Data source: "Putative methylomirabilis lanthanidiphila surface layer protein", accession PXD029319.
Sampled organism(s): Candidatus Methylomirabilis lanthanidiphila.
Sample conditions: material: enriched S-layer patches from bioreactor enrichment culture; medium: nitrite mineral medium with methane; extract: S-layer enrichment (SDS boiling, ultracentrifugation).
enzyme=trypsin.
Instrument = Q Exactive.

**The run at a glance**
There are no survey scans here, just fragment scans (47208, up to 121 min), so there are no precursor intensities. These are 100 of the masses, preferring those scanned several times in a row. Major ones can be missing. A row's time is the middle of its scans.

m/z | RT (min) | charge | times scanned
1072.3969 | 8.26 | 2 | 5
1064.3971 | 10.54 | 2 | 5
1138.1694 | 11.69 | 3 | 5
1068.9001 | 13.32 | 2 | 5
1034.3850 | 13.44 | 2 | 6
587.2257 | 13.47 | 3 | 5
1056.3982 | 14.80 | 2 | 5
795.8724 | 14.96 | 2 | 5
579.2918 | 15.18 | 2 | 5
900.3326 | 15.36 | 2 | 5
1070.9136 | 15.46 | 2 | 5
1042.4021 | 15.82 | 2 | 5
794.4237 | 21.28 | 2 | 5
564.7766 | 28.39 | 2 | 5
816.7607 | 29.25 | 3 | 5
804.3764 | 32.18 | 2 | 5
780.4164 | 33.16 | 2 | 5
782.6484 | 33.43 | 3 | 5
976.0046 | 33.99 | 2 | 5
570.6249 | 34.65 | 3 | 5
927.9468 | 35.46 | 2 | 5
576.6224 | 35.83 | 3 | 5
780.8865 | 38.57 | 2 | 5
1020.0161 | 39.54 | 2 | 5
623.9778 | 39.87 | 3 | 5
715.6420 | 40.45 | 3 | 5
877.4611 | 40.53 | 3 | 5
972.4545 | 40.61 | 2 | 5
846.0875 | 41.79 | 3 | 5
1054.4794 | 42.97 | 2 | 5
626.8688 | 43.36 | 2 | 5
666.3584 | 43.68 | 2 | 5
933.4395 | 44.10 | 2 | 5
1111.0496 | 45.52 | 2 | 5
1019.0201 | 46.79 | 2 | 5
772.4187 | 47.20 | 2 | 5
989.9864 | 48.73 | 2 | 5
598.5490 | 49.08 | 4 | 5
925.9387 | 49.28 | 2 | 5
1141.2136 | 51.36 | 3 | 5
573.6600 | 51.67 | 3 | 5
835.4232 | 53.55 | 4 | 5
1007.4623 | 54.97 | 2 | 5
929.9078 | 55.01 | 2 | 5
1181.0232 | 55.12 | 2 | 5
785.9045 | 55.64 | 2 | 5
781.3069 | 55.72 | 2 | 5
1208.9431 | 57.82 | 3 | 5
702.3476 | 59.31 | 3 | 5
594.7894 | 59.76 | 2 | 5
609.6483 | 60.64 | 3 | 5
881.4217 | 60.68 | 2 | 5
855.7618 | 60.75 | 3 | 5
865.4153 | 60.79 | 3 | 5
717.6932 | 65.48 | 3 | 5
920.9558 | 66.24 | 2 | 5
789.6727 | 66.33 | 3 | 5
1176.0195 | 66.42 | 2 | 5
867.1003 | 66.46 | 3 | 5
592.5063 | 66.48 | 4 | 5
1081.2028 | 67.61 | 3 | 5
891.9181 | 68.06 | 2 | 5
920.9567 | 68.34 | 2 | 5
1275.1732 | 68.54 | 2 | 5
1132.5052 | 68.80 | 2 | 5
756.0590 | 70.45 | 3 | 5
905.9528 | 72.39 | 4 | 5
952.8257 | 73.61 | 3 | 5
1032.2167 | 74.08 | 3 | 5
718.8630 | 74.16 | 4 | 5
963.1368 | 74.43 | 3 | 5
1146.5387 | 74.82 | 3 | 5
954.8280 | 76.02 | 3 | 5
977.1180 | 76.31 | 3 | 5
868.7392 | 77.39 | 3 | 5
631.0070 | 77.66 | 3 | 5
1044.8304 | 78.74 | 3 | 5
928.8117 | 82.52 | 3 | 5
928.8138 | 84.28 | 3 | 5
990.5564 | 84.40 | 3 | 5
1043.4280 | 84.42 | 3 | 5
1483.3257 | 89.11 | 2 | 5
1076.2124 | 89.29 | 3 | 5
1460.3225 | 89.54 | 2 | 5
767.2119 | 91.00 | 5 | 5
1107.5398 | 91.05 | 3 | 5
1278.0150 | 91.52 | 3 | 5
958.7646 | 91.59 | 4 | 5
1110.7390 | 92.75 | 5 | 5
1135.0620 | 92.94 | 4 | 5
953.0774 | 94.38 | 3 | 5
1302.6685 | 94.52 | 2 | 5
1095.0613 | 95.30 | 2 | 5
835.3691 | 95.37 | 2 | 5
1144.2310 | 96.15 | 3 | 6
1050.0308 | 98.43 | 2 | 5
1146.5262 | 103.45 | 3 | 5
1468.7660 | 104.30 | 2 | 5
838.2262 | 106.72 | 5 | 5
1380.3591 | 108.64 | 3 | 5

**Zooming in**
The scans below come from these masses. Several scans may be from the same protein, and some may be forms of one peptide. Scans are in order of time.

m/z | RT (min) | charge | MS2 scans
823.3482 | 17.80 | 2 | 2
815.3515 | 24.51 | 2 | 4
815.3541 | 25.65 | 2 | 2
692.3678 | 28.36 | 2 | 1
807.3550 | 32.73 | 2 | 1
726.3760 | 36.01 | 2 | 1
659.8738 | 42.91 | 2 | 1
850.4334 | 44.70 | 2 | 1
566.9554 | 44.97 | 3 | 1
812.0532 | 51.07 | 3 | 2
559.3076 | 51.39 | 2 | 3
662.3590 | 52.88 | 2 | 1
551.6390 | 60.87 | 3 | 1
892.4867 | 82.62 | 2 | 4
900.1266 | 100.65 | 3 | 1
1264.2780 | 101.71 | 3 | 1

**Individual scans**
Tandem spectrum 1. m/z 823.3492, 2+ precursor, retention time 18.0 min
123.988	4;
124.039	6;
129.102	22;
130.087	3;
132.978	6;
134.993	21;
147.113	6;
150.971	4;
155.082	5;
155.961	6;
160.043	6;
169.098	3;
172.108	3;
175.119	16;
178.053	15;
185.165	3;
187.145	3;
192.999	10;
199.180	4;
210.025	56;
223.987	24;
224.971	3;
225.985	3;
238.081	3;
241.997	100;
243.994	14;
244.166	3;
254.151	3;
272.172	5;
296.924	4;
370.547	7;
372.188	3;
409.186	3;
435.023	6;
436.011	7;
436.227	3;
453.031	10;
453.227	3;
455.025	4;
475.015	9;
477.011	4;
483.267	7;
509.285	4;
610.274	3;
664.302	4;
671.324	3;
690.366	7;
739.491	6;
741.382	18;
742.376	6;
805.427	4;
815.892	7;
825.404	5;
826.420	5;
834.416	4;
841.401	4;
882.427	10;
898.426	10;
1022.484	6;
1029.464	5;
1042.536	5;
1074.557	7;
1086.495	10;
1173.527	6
Ion assignments: y1 (175.12); y2 (272.17); b6-CH4SO (409.19); y5 (483.27); y15²⁺ (664.30); y7 (671.32); y9 (825.40); y10 (882.43); y12-CH4SO (1022.48); y11 (1029.46); y12 (1086.50); y13 (1173.53)
Putative IDs:
1. GM[Oxidation]GGPGSGM[Oxidation]GPGGMGPGPR	0.85

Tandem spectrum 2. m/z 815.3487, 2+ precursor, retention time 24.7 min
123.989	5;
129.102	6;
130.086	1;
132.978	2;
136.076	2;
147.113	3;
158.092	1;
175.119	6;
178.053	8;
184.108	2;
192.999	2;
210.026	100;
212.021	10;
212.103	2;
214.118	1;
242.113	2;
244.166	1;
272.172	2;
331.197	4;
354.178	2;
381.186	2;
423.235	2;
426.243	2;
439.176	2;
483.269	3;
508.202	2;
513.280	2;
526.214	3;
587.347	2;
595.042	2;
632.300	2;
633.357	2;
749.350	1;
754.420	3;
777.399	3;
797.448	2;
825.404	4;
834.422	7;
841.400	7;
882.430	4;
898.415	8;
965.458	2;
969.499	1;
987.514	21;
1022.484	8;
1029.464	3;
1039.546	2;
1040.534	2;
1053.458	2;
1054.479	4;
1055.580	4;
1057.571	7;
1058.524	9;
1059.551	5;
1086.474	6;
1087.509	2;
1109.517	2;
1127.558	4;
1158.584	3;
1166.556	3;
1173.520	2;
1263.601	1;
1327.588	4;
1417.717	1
Against scan 1, the neutral mass is about 16.00 Da lighter. The peaks in common include that scan's y1, y2, y5, y11, y12 and y13.
Ion assignments: y1-NH3 (158.09); y1 (175.12); y2 (272.17); y4 (426.24); b6-H2O (439.18); y5 (483.27); b7-H2O (526.21); y9-CH4SO (777.40); y10-CH4SO (834.42); y9 (841.40); y10 (898.42); y11-CH4SO (965.46); y12-CH4SO (1022.48); y11 (1029.46); y12 (1086.47); y13-CH4SO (1109.52); y13 (1173.52); y15 (1327.59)
Putative IDs:
1. GMGGPGSGMGPGGM[Oxidation]GPGPR	0.55
2. GMGGPGSGM[Oxidation]GPGGMGPGPR	0.40
The site of the modification is ambiguous.

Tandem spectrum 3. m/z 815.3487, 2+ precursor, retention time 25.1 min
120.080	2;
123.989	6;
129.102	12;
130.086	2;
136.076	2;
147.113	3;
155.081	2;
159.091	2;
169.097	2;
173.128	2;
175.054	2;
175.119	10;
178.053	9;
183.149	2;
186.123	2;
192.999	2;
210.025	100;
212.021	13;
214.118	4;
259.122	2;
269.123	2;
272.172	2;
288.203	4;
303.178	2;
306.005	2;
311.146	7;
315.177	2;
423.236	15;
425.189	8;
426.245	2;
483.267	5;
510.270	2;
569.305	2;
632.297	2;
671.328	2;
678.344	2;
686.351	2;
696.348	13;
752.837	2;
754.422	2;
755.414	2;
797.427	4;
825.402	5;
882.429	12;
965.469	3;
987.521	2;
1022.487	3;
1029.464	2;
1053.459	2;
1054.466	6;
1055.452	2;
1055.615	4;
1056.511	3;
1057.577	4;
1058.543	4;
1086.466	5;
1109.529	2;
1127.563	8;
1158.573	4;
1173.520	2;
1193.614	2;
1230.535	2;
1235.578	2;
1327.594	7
Relative to scan 1, the neutral mass is about 16.00 Da lighter. Recurring here: that scan's y1, y2, y5, y7, y9, y10, y11 and y13.
Ion assignments: y1 (175.12); y2 (272.17); y4 (426.25); y5 (483.27); y7 (671.33); y9 (825.40); y10 (882.43); y12-CH4SO (1022.49); y11 (1029.46); y12 (1086.47); y13 (1173.52); y14 (1230.54); y15 (1327.59)
Putative IDs:
1. GMGGPGSGM[Oxidation]GPGGMGPGPR	0.99

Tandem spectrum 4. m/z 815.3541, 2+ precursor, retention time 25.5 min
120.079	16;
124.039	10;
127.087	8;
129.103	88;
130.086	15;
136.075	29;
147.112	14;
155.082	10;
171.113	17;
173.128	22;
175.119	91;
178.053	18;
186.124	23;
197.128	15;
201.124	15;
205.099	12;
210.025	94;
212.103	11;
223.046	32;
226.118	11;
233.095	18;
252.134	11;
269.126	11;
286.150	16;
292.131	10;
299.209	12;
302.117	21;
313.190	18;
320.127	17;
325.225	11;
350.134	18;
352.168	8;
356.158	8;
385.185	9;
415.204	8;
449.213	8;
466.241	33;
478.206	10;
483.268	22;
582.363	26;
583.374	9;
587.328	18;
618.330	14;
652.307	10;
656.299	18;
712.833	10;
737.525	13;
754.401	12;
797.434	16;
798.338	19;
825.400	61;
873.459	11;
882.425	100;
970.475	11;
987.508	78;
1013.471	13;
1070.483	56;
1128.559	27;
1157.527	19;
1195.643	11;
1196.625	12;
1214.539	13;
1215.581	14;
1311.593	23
Same precursor as scan 3 and at about the same time. A modification may sit on another residue here, which would move the fragments between the two sites. Shared peaks include that scan's y1, y5, y9 and y10.
Ion assignments: y1 (175.12); int(GGP) (212.10); int(PGP) (252.13); int(GGPG) (269.13); y5-NH3 (466.24); y5 (483.27); y15²⁺ (656.30); y9 (825.40); y10 (882.43); y11 (1013.47); y12 (1070.48); y13 (1157.53); y14 (1214.54); y15 (1311.59)
Putative IDs:
1. GM[Oxidation]GGPGSGMGPGGMGPGPR	0.99

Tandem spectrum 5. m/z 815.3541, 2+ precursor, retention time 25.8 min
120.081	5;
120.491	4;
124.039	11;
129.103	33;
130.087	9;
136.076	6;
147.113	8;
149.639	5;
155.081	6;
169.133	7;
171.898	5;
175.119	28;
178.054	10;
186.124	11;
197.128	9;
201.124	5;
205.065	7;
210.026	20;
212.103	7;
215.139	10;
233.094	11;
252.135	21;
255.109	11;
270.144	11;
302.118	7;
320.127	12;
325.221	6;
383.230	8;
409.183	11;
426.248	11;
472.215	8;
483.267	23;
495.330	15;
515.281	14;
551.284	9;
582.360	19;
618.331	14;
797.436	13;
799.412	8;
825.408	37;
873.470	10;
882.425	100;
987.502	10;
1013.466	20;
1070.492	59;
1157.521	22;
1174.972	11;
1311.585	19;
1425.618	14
The same precursor as scan 4 and at about the same time. Shared peaks include that scan's y1, y5, y9, y10, y11, y12, y13 and y15.
Ion assignments: int(GP) (155.08); y1 (175.12); b2 (205.07); int(GGP) (212.10); int(PGP) (252.14); b4-CH4SO (255.11); b6-CH4SO (409.18); y4 (426.25); y5 (483.27); y9 (825.41); y10 (882.43); y11 (1013.47); y12 (1070.49); y13 (1157.52); y15 (1311.59); y17 (1425.62)
Putative IDs:
1. GM[Oxidation]GGPGSGMGPGGMGPGPR	0.99

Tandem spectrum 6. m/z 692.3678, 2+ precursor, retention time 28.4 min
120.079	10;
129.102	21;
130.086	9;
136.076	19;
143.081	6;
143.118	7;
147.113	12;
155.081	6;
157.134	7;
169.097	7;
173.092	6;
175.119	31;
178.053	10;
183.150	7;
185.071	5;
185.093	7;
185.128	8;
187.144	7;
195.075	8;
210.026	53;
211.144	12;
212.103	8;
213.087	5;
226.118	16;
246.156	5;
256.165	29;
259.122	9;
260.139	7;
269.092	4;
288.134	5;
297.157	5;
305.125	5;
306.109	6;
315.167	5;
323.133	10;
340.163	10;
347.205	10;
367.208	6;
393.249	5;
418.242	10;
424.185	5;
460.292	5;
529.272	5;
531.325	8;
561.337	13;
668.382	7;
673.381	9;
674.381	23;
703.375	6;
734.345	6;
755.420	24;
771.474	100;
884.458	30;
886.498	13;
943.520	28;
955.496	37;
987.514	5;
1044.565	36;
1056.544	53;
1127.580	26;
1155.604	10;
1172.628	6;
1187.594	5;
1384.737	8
Ion assignments: y1 (175.12); b2-NH3 (195.08); b2 (212.10); y2 (246.16); b3-NH3 (323.13); b3 (340.16); y3 (347.21); b4-NH3 (424.19); y4 (460.29); y5 (561.34); y7 (771.47); y8 (886.50); y9 (943.52); y10 (1044.57); y11-NH3 (1155.60); y11 (1172.63)
Putative IDs:
1. NPQTGDPITITAR	0.99

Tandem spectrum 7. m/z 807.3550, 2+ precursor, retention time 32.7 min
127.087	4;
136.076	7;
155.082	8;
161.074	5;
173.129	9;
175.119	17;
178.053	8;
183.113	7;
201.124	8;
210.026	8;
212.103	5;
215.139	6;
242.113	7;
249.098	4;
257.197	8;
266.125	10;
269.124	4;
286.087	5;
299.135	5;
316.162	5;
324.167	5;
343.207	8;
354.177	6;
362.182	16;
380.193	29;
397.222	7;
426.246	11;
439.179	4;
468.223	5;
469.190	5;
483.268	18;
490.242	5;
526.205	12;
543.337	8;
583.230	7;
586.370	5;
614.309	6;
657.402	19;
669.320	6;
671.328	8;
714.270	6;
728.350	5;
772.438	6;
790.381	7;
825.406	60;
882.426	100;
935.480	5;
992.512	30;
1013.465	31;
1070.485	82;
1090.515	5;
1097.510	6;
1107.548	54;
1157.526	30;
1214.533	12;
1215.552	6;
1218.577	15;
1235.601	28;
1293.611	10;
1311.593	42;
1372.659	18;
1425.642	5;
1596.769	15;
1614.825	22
Against scan 3, this peptide measures about 15.99 Da lighter. Shared peaks include scan 3's y1, y4, y5, y7, y9 and y10. Moved by the same mass: that scan's y11 to 1013.47, y12 to 1070.49, y13 to 1157.53, y14 to 1214.53, y15 to 1311.59.
Ion assignments: int(GP-CO) (127.09); int(GP) (155.08); a2 (161.07); y1 (175.12); int(GGP) (212.10); int(PGS) (242.11); int(GGPG) (269.12); int(GPGS) (299.14); y4 (426.25); b6-H2O (439.18); y5 (483.27); b7-H2O (526.21); b8-H2O (583.23); y6 (614.31); y7 (671.33); b9-H2O (714.27); y8 (728.35); y9 (825.41); y10 (882.43); y11 (1013.47); y12 (1070.49); y13 (1157.53); y14 (1214.53); y15 (1311.59); y17 (1425.64)
Putative IDs:
1. GMGGPGSGMGPGGMGPGPR	0.99

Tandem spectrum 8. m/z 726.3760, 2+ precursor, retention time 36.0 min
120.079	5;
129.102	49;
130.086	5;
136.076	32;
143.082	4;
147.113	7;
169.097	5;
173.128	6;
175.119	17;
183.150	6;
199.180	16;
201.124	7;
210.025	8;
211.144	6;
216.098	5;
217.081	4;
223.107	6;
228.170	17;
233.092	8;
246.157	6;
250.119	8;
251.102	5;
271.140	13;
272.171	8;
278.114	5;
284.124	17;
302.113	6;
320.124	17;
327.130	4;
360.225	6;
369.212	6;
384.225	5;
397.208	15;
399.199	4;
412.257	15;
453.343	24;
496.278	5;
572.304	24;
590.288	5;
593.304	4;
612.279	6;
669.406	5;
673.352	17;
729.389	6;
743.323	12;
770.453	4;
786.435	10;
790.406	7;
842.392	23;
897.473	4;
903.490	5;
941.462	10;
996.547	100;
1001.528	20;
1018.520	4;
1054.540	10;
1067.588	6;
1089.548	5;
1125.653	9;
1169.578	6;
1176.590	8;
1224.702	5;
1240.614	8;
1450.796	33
Ion assignments: y1-H2O (129.10); y1-NH3 (130.09); Y immonium (136.08); y1 (147.11); a2 (223.11); y2-H2O (228.17); b2-H2O (233.09); b2 (251.10); b3-H2O (320.12); int(PDN) (327.13); y3 (360.23); y5 (572.30); y6 (673.35); y7 (786.44); y8-NH3 (897.47); y9 (1001.53)
Putative IDs:
1. YSSLSQITPDNVK	0.99

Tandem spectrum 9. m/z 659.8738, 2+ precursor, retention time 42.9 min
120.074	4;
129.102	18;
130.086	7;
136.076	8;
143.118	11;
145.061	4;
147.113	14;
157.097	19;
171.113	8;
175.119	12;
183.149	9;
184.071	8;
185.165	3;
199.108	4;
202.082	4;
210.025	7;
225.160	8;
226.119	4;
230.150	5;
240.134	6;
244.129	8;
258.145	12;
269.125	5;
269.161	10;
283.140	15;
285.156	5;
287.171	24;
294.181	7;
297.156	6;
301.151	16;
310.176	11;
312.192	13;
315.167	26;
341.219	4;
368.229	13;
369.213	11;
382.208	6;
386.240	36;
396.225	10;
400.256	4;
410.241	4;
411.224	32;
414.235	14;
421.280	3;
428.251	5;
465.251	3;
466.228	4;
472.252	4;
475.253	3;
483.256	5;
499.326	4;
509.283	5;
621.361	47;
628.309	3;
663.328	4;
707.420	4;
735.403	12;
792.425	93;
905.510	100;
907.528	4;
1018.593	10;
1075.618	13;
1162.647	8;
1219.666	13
Ion assignments: a2 (129.10); y1-NH3 (130.09); Y immonium (136.08); int(GI-CO) (143.12); int(GS) (145.06); y1 (147.11); b2 (157.10); int(GI) (171.11); int(GSG-H2O) (184.07); int(GSG) (202.08); b3-H2O (226.12); int(SGI-H2O) (240.13); b3 (244.13); int(SGI) (258.15); int(GNP) (269.13); b4-H2O (283.14); int(IGN) (285.16); int(PIT-H2O) (294.18); b4 (301.15); y2 (310.18); int(PIT) (312.19); int(GSGI) (315.17); int(GIIG) (341.22); int(IGNP) (382.21); a5 (386.24); b5-H2O (396.23); y3 (411.22); b5 (414.24); int(PITY) (475.25); y5 (621.36); y6 (735.40); y7 (792.43); y8 (905.51); y9 (1018.59); y10 (1075.62); y11 (1162.65); y12 (1219.67)
Putative IDs:
1. VGSGIIGNPITYK	0.99

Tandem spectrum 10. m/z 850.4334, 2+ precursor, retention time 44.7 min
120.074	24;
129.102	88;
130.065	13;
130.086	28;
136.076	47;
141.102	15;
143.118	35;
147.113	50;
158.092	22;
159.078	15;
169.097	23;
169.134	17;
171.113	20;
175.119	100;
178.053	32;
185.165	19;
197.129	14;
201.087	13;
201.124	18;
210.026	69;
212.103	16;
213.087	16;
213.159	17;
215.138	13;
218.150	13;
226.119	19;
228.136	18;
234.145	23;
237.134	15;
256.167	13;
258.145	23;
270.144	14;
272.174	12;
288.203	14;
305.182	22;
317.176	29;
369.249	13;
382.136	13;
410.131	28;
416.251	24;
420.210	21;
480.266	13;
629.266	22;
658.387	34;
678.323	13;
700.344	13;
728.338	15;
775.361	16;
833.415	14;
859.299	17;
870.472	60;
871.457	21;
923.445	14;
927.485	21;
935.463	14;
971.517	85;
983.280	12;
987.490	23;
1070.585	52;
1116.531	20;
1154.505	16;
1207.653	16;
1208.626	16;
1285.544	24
Ion assignments: y1-NH3 (158.09); y1 (175.12); b6 (629.27); y5 (658.39); a7 (700.34); b7 (728.34); y7 (870.47); y8 (971.52); y9 (1070.59); y10 (1207.65)
Putative IDs:
1. FDAGTHVTPDLLQER with an M+1 precursor	0.85

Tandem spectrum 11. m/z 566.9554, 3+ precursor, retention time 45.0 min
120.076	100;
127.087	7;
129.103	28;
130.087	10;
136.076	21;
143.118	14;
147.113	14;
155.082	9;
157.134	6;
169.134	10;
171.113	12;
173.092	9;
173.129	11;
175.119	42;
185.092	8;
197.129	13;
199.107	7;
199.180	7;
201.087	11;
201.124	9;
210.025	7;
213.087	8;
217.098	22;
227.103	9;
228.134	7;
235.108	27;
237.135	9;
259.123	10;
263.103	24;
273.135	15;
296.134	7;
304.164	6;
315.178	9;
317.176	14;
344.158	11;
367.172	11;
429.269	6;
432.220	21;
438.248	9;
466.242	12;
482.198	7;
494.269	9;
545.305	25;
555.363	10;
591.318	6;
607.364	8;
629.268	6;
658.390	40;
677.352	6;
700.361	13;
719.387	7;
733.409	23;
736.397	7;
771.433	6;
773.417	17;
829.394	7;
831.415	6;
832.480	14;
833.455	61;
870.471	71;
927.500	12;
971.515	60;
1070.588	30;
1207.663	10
Ion assignments: y1 (175.12); a2 (235.11); b2 (263.10); int(GTH) (296.13); y2 (304.16); int(AGTH) (367.17); y3 (432.22); y4 (545.31); b6 (629.27); y5 (658.39); y6 (773.42); b8 (829.39); y7 (870.47); y8 (971.52); y9 (1070.59); y10 (1207.66)
Putative IDs:
1. FDAGTHVTPDLLQER	0.99

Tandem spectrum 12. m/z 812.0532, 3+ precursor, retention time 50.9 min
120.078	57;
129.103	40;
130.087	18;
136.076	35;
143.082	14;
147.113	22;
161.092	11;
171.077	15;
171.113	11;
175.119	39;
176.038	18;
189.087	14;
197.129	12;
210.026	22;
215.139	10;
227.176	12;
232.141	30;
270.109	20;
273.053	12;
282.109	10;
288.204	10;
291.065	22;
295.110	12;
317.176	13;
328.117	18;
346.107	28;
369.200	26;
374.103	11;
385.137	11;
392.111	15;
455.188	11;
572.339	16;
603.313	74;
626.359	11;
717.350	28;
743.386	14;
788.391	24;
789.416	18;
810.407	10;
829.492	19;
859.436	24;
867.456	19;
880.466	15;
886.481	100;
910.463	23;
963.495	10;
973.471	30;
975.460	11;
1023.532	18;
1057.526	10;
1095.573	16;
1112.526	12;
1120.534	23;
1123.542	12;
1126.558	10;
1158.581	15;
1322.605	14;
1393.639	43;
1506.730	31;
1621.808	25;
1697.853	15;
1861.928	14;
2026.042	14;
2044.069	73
Ion assignments: F immonium (120.08); a2 (161.09); b2-H2O (171.08); y1 (175.12); b2 (189.09); y2 (232.14); int(GPD) (270.11); int(PDD) (328.12); y3 (369.20); int(GPDD) (385.14); y5 (603.31); y6 (717.35); y7 (788.39); y15²⁺ (810.41); y8 (859.44); y9 (973.47); y10 (1120.53); y21²⁺ (1123.54); y12 (1322.61); y13 (1393.64); y14 (1506.73); y17 (1861.93)
Putative IDs:
1. STGPDDELLLASDFNAANPHHGR	0.99

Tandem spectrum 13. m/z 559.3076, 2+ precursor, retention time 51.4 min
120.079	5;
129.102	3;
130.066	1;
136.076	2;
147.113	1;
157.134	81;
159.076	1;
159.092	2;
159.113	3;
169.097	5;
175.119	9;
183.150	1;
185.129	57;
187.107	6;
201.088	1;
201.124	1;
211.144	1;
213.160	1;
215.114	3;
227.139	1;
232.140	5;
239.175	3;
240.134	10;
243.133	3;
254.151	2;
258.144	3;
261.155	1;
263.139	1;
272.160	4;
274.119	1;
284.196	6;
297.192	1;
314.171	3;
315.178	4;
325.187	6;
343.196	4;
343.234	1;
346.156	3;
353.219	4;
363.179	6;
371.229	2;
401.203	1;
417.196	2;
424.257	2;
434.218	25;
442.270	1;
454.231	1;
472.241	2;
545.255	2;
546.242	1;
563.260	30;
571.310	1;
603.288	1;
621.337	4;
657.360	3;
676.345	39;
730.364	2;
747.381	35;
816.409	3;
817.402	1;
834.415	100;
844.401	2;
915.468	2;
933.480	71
Ion assignments: a2 (157.13); int(SA) (159.08); int(VS-CO) (159.11); int(VS-H2O) (169.10); y1 (175.12); b2 (185.13); int(VS) (187.11); int(EA) (201.09); int(IV) (213.16); y2-NH3 (215.11); y2 (232.14); int(VSA-H2O) (240.13); int(LE) (243.13); int(SAL-H2O) (254.15); int(VSA) (258.14); int(SAL) (272.16); b3 (284.20); int(ALE) (314.17); a4 (343.23); y3-NH3 (346.16); b4-H2O (353.22); y3 (363.18); b4 (371.23); int(SALE) (401.20); y4-NH3 (417.20); b5-H2O (424.26); y4 (434.22); b5 (442.27); y5-H2O (545.26); y5 (563.26); y6 (676.35); y7 (747.38); y8-H2O (816.41); y8 (834.42); y9-H2O (915.47); y9 (933.48)
Putative IDs:
1. AIVSALEAMGR	0.99

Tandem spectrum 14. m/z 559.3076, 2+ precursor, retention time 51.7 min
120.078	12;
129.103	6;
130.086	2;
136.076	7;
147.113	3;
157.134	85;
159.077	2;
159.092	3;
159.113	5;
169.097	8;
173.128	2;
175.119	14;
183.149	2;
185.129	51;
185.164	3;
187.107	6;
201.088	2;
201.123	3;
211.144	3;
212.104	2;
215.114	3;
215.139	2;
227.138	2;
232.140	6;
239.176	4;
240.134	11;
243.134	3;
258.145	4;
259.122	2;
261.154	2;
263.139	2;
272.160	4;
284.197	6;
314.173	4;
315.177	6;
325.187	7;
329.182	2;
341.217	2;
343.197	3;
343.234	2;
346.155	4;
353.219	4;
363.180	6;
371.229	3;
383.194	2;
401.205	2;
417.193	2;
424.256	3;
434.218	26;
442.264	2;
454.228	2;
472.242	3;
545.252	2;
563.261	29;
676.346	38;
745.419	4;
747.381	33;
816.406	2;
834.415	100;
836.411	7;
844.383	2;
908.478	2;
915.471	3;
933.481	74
The same precursor as scan 13 and at about the same time. Shared peaks include that scan's y2, y3, y4, y5, y6, y7, y8 and y9.
Ion assignments: a2 (157.13); int(SA) (159.08); int(VS-CO) (159.11); int(VS-H2O) (169.10); y1 (175.12); b2 (185.13); int(VS) (187.11); int(EA) (201.09); y2-NH3 (215.11); int(LE-CO) (215.14); y2 (232.14); int(VSA-H2O) (240.13); int(LE) (243.13); int(VSA) (258.15); int(SAL) (272.16); b3 (284.20); int(ALE) (314.17); a4 (343.23); y3-NH3 (346.16); b4-H2O (353.22); y3 (363.18); b4 (371.23); int(SALE) (401.21); y4-NH3 (417.19); b5-H2O (424.26); y4 (434.22); b5 (442.26); y5-H2O (545.25); y5 (563.26); y6 (676.35); y7 (747.38); y8-H2O (816.41); y8 (834.42); y9-H2O (915.47); y9 (933.48)
Putative IDs:
1. AIVSALEAMGR	0.99

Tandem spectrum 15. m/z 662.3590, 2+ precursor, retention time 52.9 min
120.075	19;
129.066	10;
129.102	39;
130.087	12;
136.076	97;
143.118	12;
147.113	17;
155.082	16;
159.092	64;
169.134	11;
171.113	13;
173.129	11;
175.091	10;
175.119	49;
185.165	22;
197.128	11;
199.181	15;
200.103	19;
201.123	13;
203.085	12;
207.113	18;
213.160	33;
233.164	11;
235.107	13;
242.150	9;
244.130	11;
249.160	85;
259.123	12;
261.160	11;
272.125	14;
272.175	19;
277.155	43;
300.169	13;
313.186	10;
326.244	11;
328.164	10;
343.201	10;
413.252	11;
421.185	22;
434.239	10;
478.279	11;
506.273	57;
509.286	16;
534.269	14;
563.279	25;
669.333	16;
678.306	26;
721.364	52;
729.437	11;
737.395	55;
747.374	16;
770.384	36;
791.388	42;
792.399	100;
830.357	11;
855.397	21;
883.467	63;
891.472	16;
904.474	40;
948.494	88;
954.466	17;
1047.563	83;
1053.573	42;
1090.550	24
Ion assignments: Y immonium (136.08); y1 (175.12); a2 (249.16); b2 (277.16); y4 (478.28); y7 (721.36); y8 (792.40); y9 (891.47); y10 (948.49); y11 (1047.56)
Putative IDs:
1. YIVGVAGGEFGVR	0.99

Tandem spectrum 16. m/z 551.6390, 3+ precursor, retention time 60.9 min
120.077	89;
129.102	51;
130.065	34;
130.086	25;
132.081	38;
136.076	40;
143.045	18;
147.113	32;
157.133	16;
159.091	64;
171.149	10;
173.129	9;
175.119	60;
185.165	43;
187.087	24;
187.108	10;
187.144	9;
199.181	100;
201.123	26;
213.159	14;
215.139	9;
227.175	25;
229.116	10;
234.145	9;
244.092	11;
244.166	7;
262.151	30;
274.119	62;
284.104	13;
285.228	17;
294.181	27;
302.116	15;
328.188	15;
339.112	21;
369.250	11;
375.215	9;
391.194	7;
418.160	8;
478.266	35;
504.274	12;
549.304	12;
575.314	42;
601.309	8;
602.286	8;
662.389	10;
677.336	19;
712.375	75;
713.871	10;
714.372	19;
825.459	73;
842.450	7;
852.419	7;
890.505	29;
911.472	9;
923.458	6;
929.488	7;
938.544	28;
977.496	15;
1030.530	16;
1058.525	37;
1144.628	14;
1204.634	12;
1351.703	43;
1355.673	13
Ion assignments: y1 (175.12); a2 (199.18); b2 (227.18); y2 (262.15); y3 (391.19); int(SSDQ) (418.16); y4 (504.27); y5 (575.31); y6 (712.38); y13²⁺ (713.87); y7 (825.46); y8 (938.54)
Putative IDs:
1. LIASSDQIIHAIESR	0.99

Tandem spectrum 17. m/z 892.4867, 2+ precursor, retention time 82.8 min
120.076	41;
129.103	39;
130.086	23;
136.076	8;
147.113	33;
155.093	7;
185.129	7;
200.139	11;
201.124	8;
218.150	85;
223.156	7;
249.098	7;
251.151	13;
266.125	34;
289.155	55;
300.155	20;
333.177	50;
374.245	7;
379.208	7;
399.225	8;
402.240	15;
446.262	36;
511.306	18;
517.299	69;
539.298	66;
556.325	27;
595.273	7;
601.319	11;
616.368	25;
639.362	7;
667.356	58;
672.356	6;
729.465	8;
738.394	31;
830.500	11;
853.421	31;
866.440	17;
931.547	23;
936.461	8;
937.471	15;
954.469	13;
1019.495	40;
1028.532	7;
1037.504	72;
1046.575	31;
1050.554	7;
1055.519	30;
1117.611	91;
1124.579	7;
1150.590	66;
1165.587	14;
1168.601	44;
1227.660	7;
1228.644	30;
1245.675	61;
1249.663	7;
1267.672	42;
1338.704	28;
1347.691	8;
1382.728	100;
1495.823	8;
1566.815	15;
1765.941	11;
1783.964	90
Ion assignments: y1-H2O (129.10); y1-NH3 (130.09); Y immonium (136.08); y1 (147.11); y2-H2O (200.14); y2-NH3 (201.12); y2 (218.15); int(ALD) (300.16); y3 (333.18); y4 (446.26); y5 (517.30); b9-H2O (1037.50); b9 (1055.52); b11-H2O (1249.66); b11 (1267.67); b12 (1338.70); b14 (1566.82); parent (1783.96)
Putative IDs:
1. ILYQTLDGIVIALDAK, carrying a potassium ion in place of a proton (+37.956 Da) at an undetermined site	0.40

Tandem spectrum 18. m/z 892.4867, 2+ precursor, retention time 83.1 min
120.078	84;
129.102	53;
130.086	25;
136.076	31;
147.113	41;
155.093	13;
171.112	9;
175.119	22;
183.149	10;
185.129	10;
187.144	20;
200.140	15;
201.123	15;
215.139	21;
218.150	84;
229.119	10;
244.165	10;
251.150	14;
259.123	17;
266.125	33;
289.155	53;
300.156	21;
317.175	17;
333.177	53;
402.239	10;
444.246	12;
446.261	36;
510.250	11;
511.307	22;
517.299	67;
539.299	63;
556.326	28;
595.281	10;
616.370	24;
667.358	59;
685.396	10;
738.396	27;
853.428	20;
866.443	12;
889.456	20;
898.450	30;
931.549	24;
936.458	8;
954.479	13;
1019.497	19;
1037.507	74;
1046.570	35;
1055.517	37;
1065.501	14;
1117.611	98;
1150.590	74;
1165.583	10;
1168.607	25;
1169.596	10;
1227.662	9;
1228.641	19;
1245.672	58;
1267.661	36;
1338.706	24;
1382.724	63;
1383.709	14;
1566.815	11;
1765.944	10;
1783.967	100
Ion assignments: y1-H2O (129.10); y1-NH3 (130.09); Y immonium (136.08); y1 (147.11); y2-H2O (200.14); y2-NH3 (201.12); y2 (218.15); int(ALD) (300.16); y3 (333.18); y4 (446.26); y5 (517.30); b9-H2O (1037.51); b9 (1055.52); b11 (1267.66); b12 (1338.71); b14 (1566.82); parent (1783.97)
Putative IDs:
1. ILYQTLDGIVIALDAK with a potassium ion in place of a proton (+37.956 Da); the site is not settled	0.40

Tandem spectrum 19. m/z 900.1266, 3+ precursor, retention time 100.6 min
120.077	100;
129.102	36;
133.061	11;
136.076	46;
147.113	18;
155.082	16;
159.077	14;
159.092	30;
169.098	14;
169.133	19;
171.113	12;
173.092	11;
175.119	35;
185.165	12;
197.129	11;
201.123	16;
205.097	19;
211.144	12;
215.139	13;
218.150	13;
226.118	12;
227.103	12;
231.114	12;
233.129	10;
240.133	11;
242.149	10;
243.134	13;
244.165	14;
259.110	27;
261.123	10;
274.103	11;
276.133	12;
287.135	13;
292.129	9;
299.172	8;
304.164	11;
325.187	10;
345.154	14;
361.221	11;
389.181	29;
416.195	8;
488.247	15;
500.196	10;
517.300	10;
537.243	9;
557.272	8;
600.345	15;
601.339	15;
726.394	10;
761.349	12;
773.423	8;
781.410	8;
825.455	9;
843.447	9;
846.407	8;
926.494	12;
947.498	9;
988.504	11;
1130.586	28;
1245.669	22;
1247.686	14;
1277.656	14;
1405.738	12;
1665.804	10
Ion assignments: Y immonium (136.08); y1 (175.12); b2 (205.10); b3 (276.13); int(GASA) (287.14); y5²⁺ (299.17); b4-H2O (345.15); y3 (361.22); int(PYQ) (389.18); b5-H2O (416.20); int(PYQV) (488.25); y6 (726.39); y7 (825.46); y8 (926.49); y10 (1130.59); y11 (1277.66); y12 (1405.74)
Putative IDs:
1. FGASAPYQVLMQQFGFTVEHVVSR	0.90

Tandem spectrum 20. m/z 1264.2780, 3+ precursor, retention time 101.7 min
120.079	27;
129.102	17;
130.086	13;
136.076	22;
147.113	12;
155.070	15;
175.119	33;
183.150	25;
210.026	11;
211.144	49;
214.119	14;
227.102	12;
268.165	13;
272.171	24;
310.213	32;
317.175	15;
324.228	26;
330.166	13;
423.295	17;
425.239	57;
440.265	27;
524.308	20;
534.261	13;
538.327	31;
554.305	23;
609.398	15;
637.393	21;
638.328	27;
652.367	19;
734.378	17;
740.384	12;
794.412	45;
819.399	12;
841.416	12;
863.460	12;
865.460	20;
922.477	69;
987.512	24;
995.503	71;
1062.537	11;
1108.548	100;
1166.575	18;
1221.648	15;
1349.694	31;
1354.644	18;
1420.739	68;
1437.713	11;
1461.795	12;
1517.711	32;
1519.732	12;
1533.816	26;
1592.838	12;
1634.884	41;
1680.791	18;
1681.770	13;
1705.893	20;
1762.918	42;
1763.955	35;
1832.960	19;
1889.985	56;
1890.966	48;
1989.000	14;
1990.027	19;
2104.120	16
Ion assignments: a2 (129.10); Y immonium (136.08); y1 (175.12); b3 (214.12); y2 (272.17); y4 (440.27); y5 (554.31); y6 (740.38); y9 (995.50); y11 (1166.58); y13 (1354.64); y14 (1517.71); y15 (1680.79)
Putative IDs:
1. VGGGTTWGWYSYDPELNLLYYSTGNPGTWNPAPR with an M+1 precursor	0.80
2. VGGGTTWGWYSYDPELN[Deamidated]LLYYSTGNPGTWNPAPR	0.10
Either deamidation, or the instrument picked a heavier isotope.

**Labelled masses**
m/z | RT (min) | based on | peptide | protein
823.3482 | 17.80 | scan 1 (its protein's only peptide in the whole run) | GM[Oxidation]GGPGSGM[Oxidation]GPGGMGPGPR | Uncharacterized protein (A0A564ZM73) (rests on one peptide)
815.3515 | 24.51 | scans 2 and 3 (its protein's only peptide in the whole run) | GMGGPGSGM[Oxidation]GPGGMGPGPR | Uncharacterized protein (A0A564ZM73) (rests on one peptide)
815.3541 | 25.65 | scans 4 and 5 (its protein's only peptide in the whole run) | GM[Oxidation]GGPGSGMGPGGMGPGPR | Uncharacterized protein (A0A564ZM73) (rests on one peptide)
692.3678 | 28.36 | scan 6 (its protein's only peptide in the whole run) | NPQTGDPITITAR | Integration host factor subunit alpha (A0A564ZF55) (rests on one peptide)
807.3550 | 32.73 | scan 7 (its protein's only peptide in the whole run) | GMGGPGSGMGPGGMGPGPR | Uncharacterized protein (A0A564ZM73) (rests on one peptide)
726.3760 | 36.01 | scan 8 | YSSLSQITPDNVK | Methanol dehydrogenase (A0A564ZHB1)
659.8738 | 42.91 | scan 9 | VGSGIIGNPITYK | Methanol dehydrogenase (A0A564ZHB1)
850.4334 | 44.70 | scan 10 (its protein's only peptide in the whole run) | FDAGTHVTPDLLQER with an M+1 precursor | rplO (rests on one peptide)
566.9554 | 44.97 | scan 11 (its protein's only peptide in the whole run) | FDAGTHVTPDLLQER | rplO (rests on one peptide)
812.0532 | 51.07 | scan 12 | STGPDDELLLASDFNAANPHHGR | Methanol dehydrogenase (A0A564ZHB1)
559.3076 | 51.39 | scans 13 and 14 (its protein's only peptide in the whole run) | AIVSALEAMGR | atpE (rests on one peptide)
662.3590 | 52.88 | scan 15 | YIVGVAGGEFGVR | Methanol dehydrogenase (A0A564ZHB1)
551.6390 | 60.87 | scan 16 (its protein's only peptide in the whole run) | LIASSDQIIHAIESR | Tetratricopeptide repeat protein (A0A564ZJK0) (rests on one peptide)
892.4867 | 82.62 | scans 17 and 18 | ILYQTLDGIVIALDAK + a potassium ion in place of a proton (+37.956 Da) (site open) (only a guess) | Methanol dehydrogenase (A0A564ZHB1), if the peptide is right
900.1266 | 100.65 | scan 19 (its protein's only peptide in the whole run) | FGASAPYQVLMQQFGFTVEHVVSR | Transketolase (A0A564ZFX7) (rests on one peptide)
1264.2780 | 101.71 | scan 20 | VGGGTTWGWYSYDPELNLLYYSTGNPGTWNPAPR with an M+1 precursor (uncertain) | Methanol dehydrogenase (A0A564ZHB1)

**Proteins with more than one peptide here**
- Scans 8, 9, 12, 15 and 20: 5 peptides of Methanol dehydrogenase (MELA_00916, A0A564ZHB1). These scans cover residues 55-67, 197-209, 228-250, 265-298 and 536-548 of its 609 residues. Scans 17 and 18 may belong here too.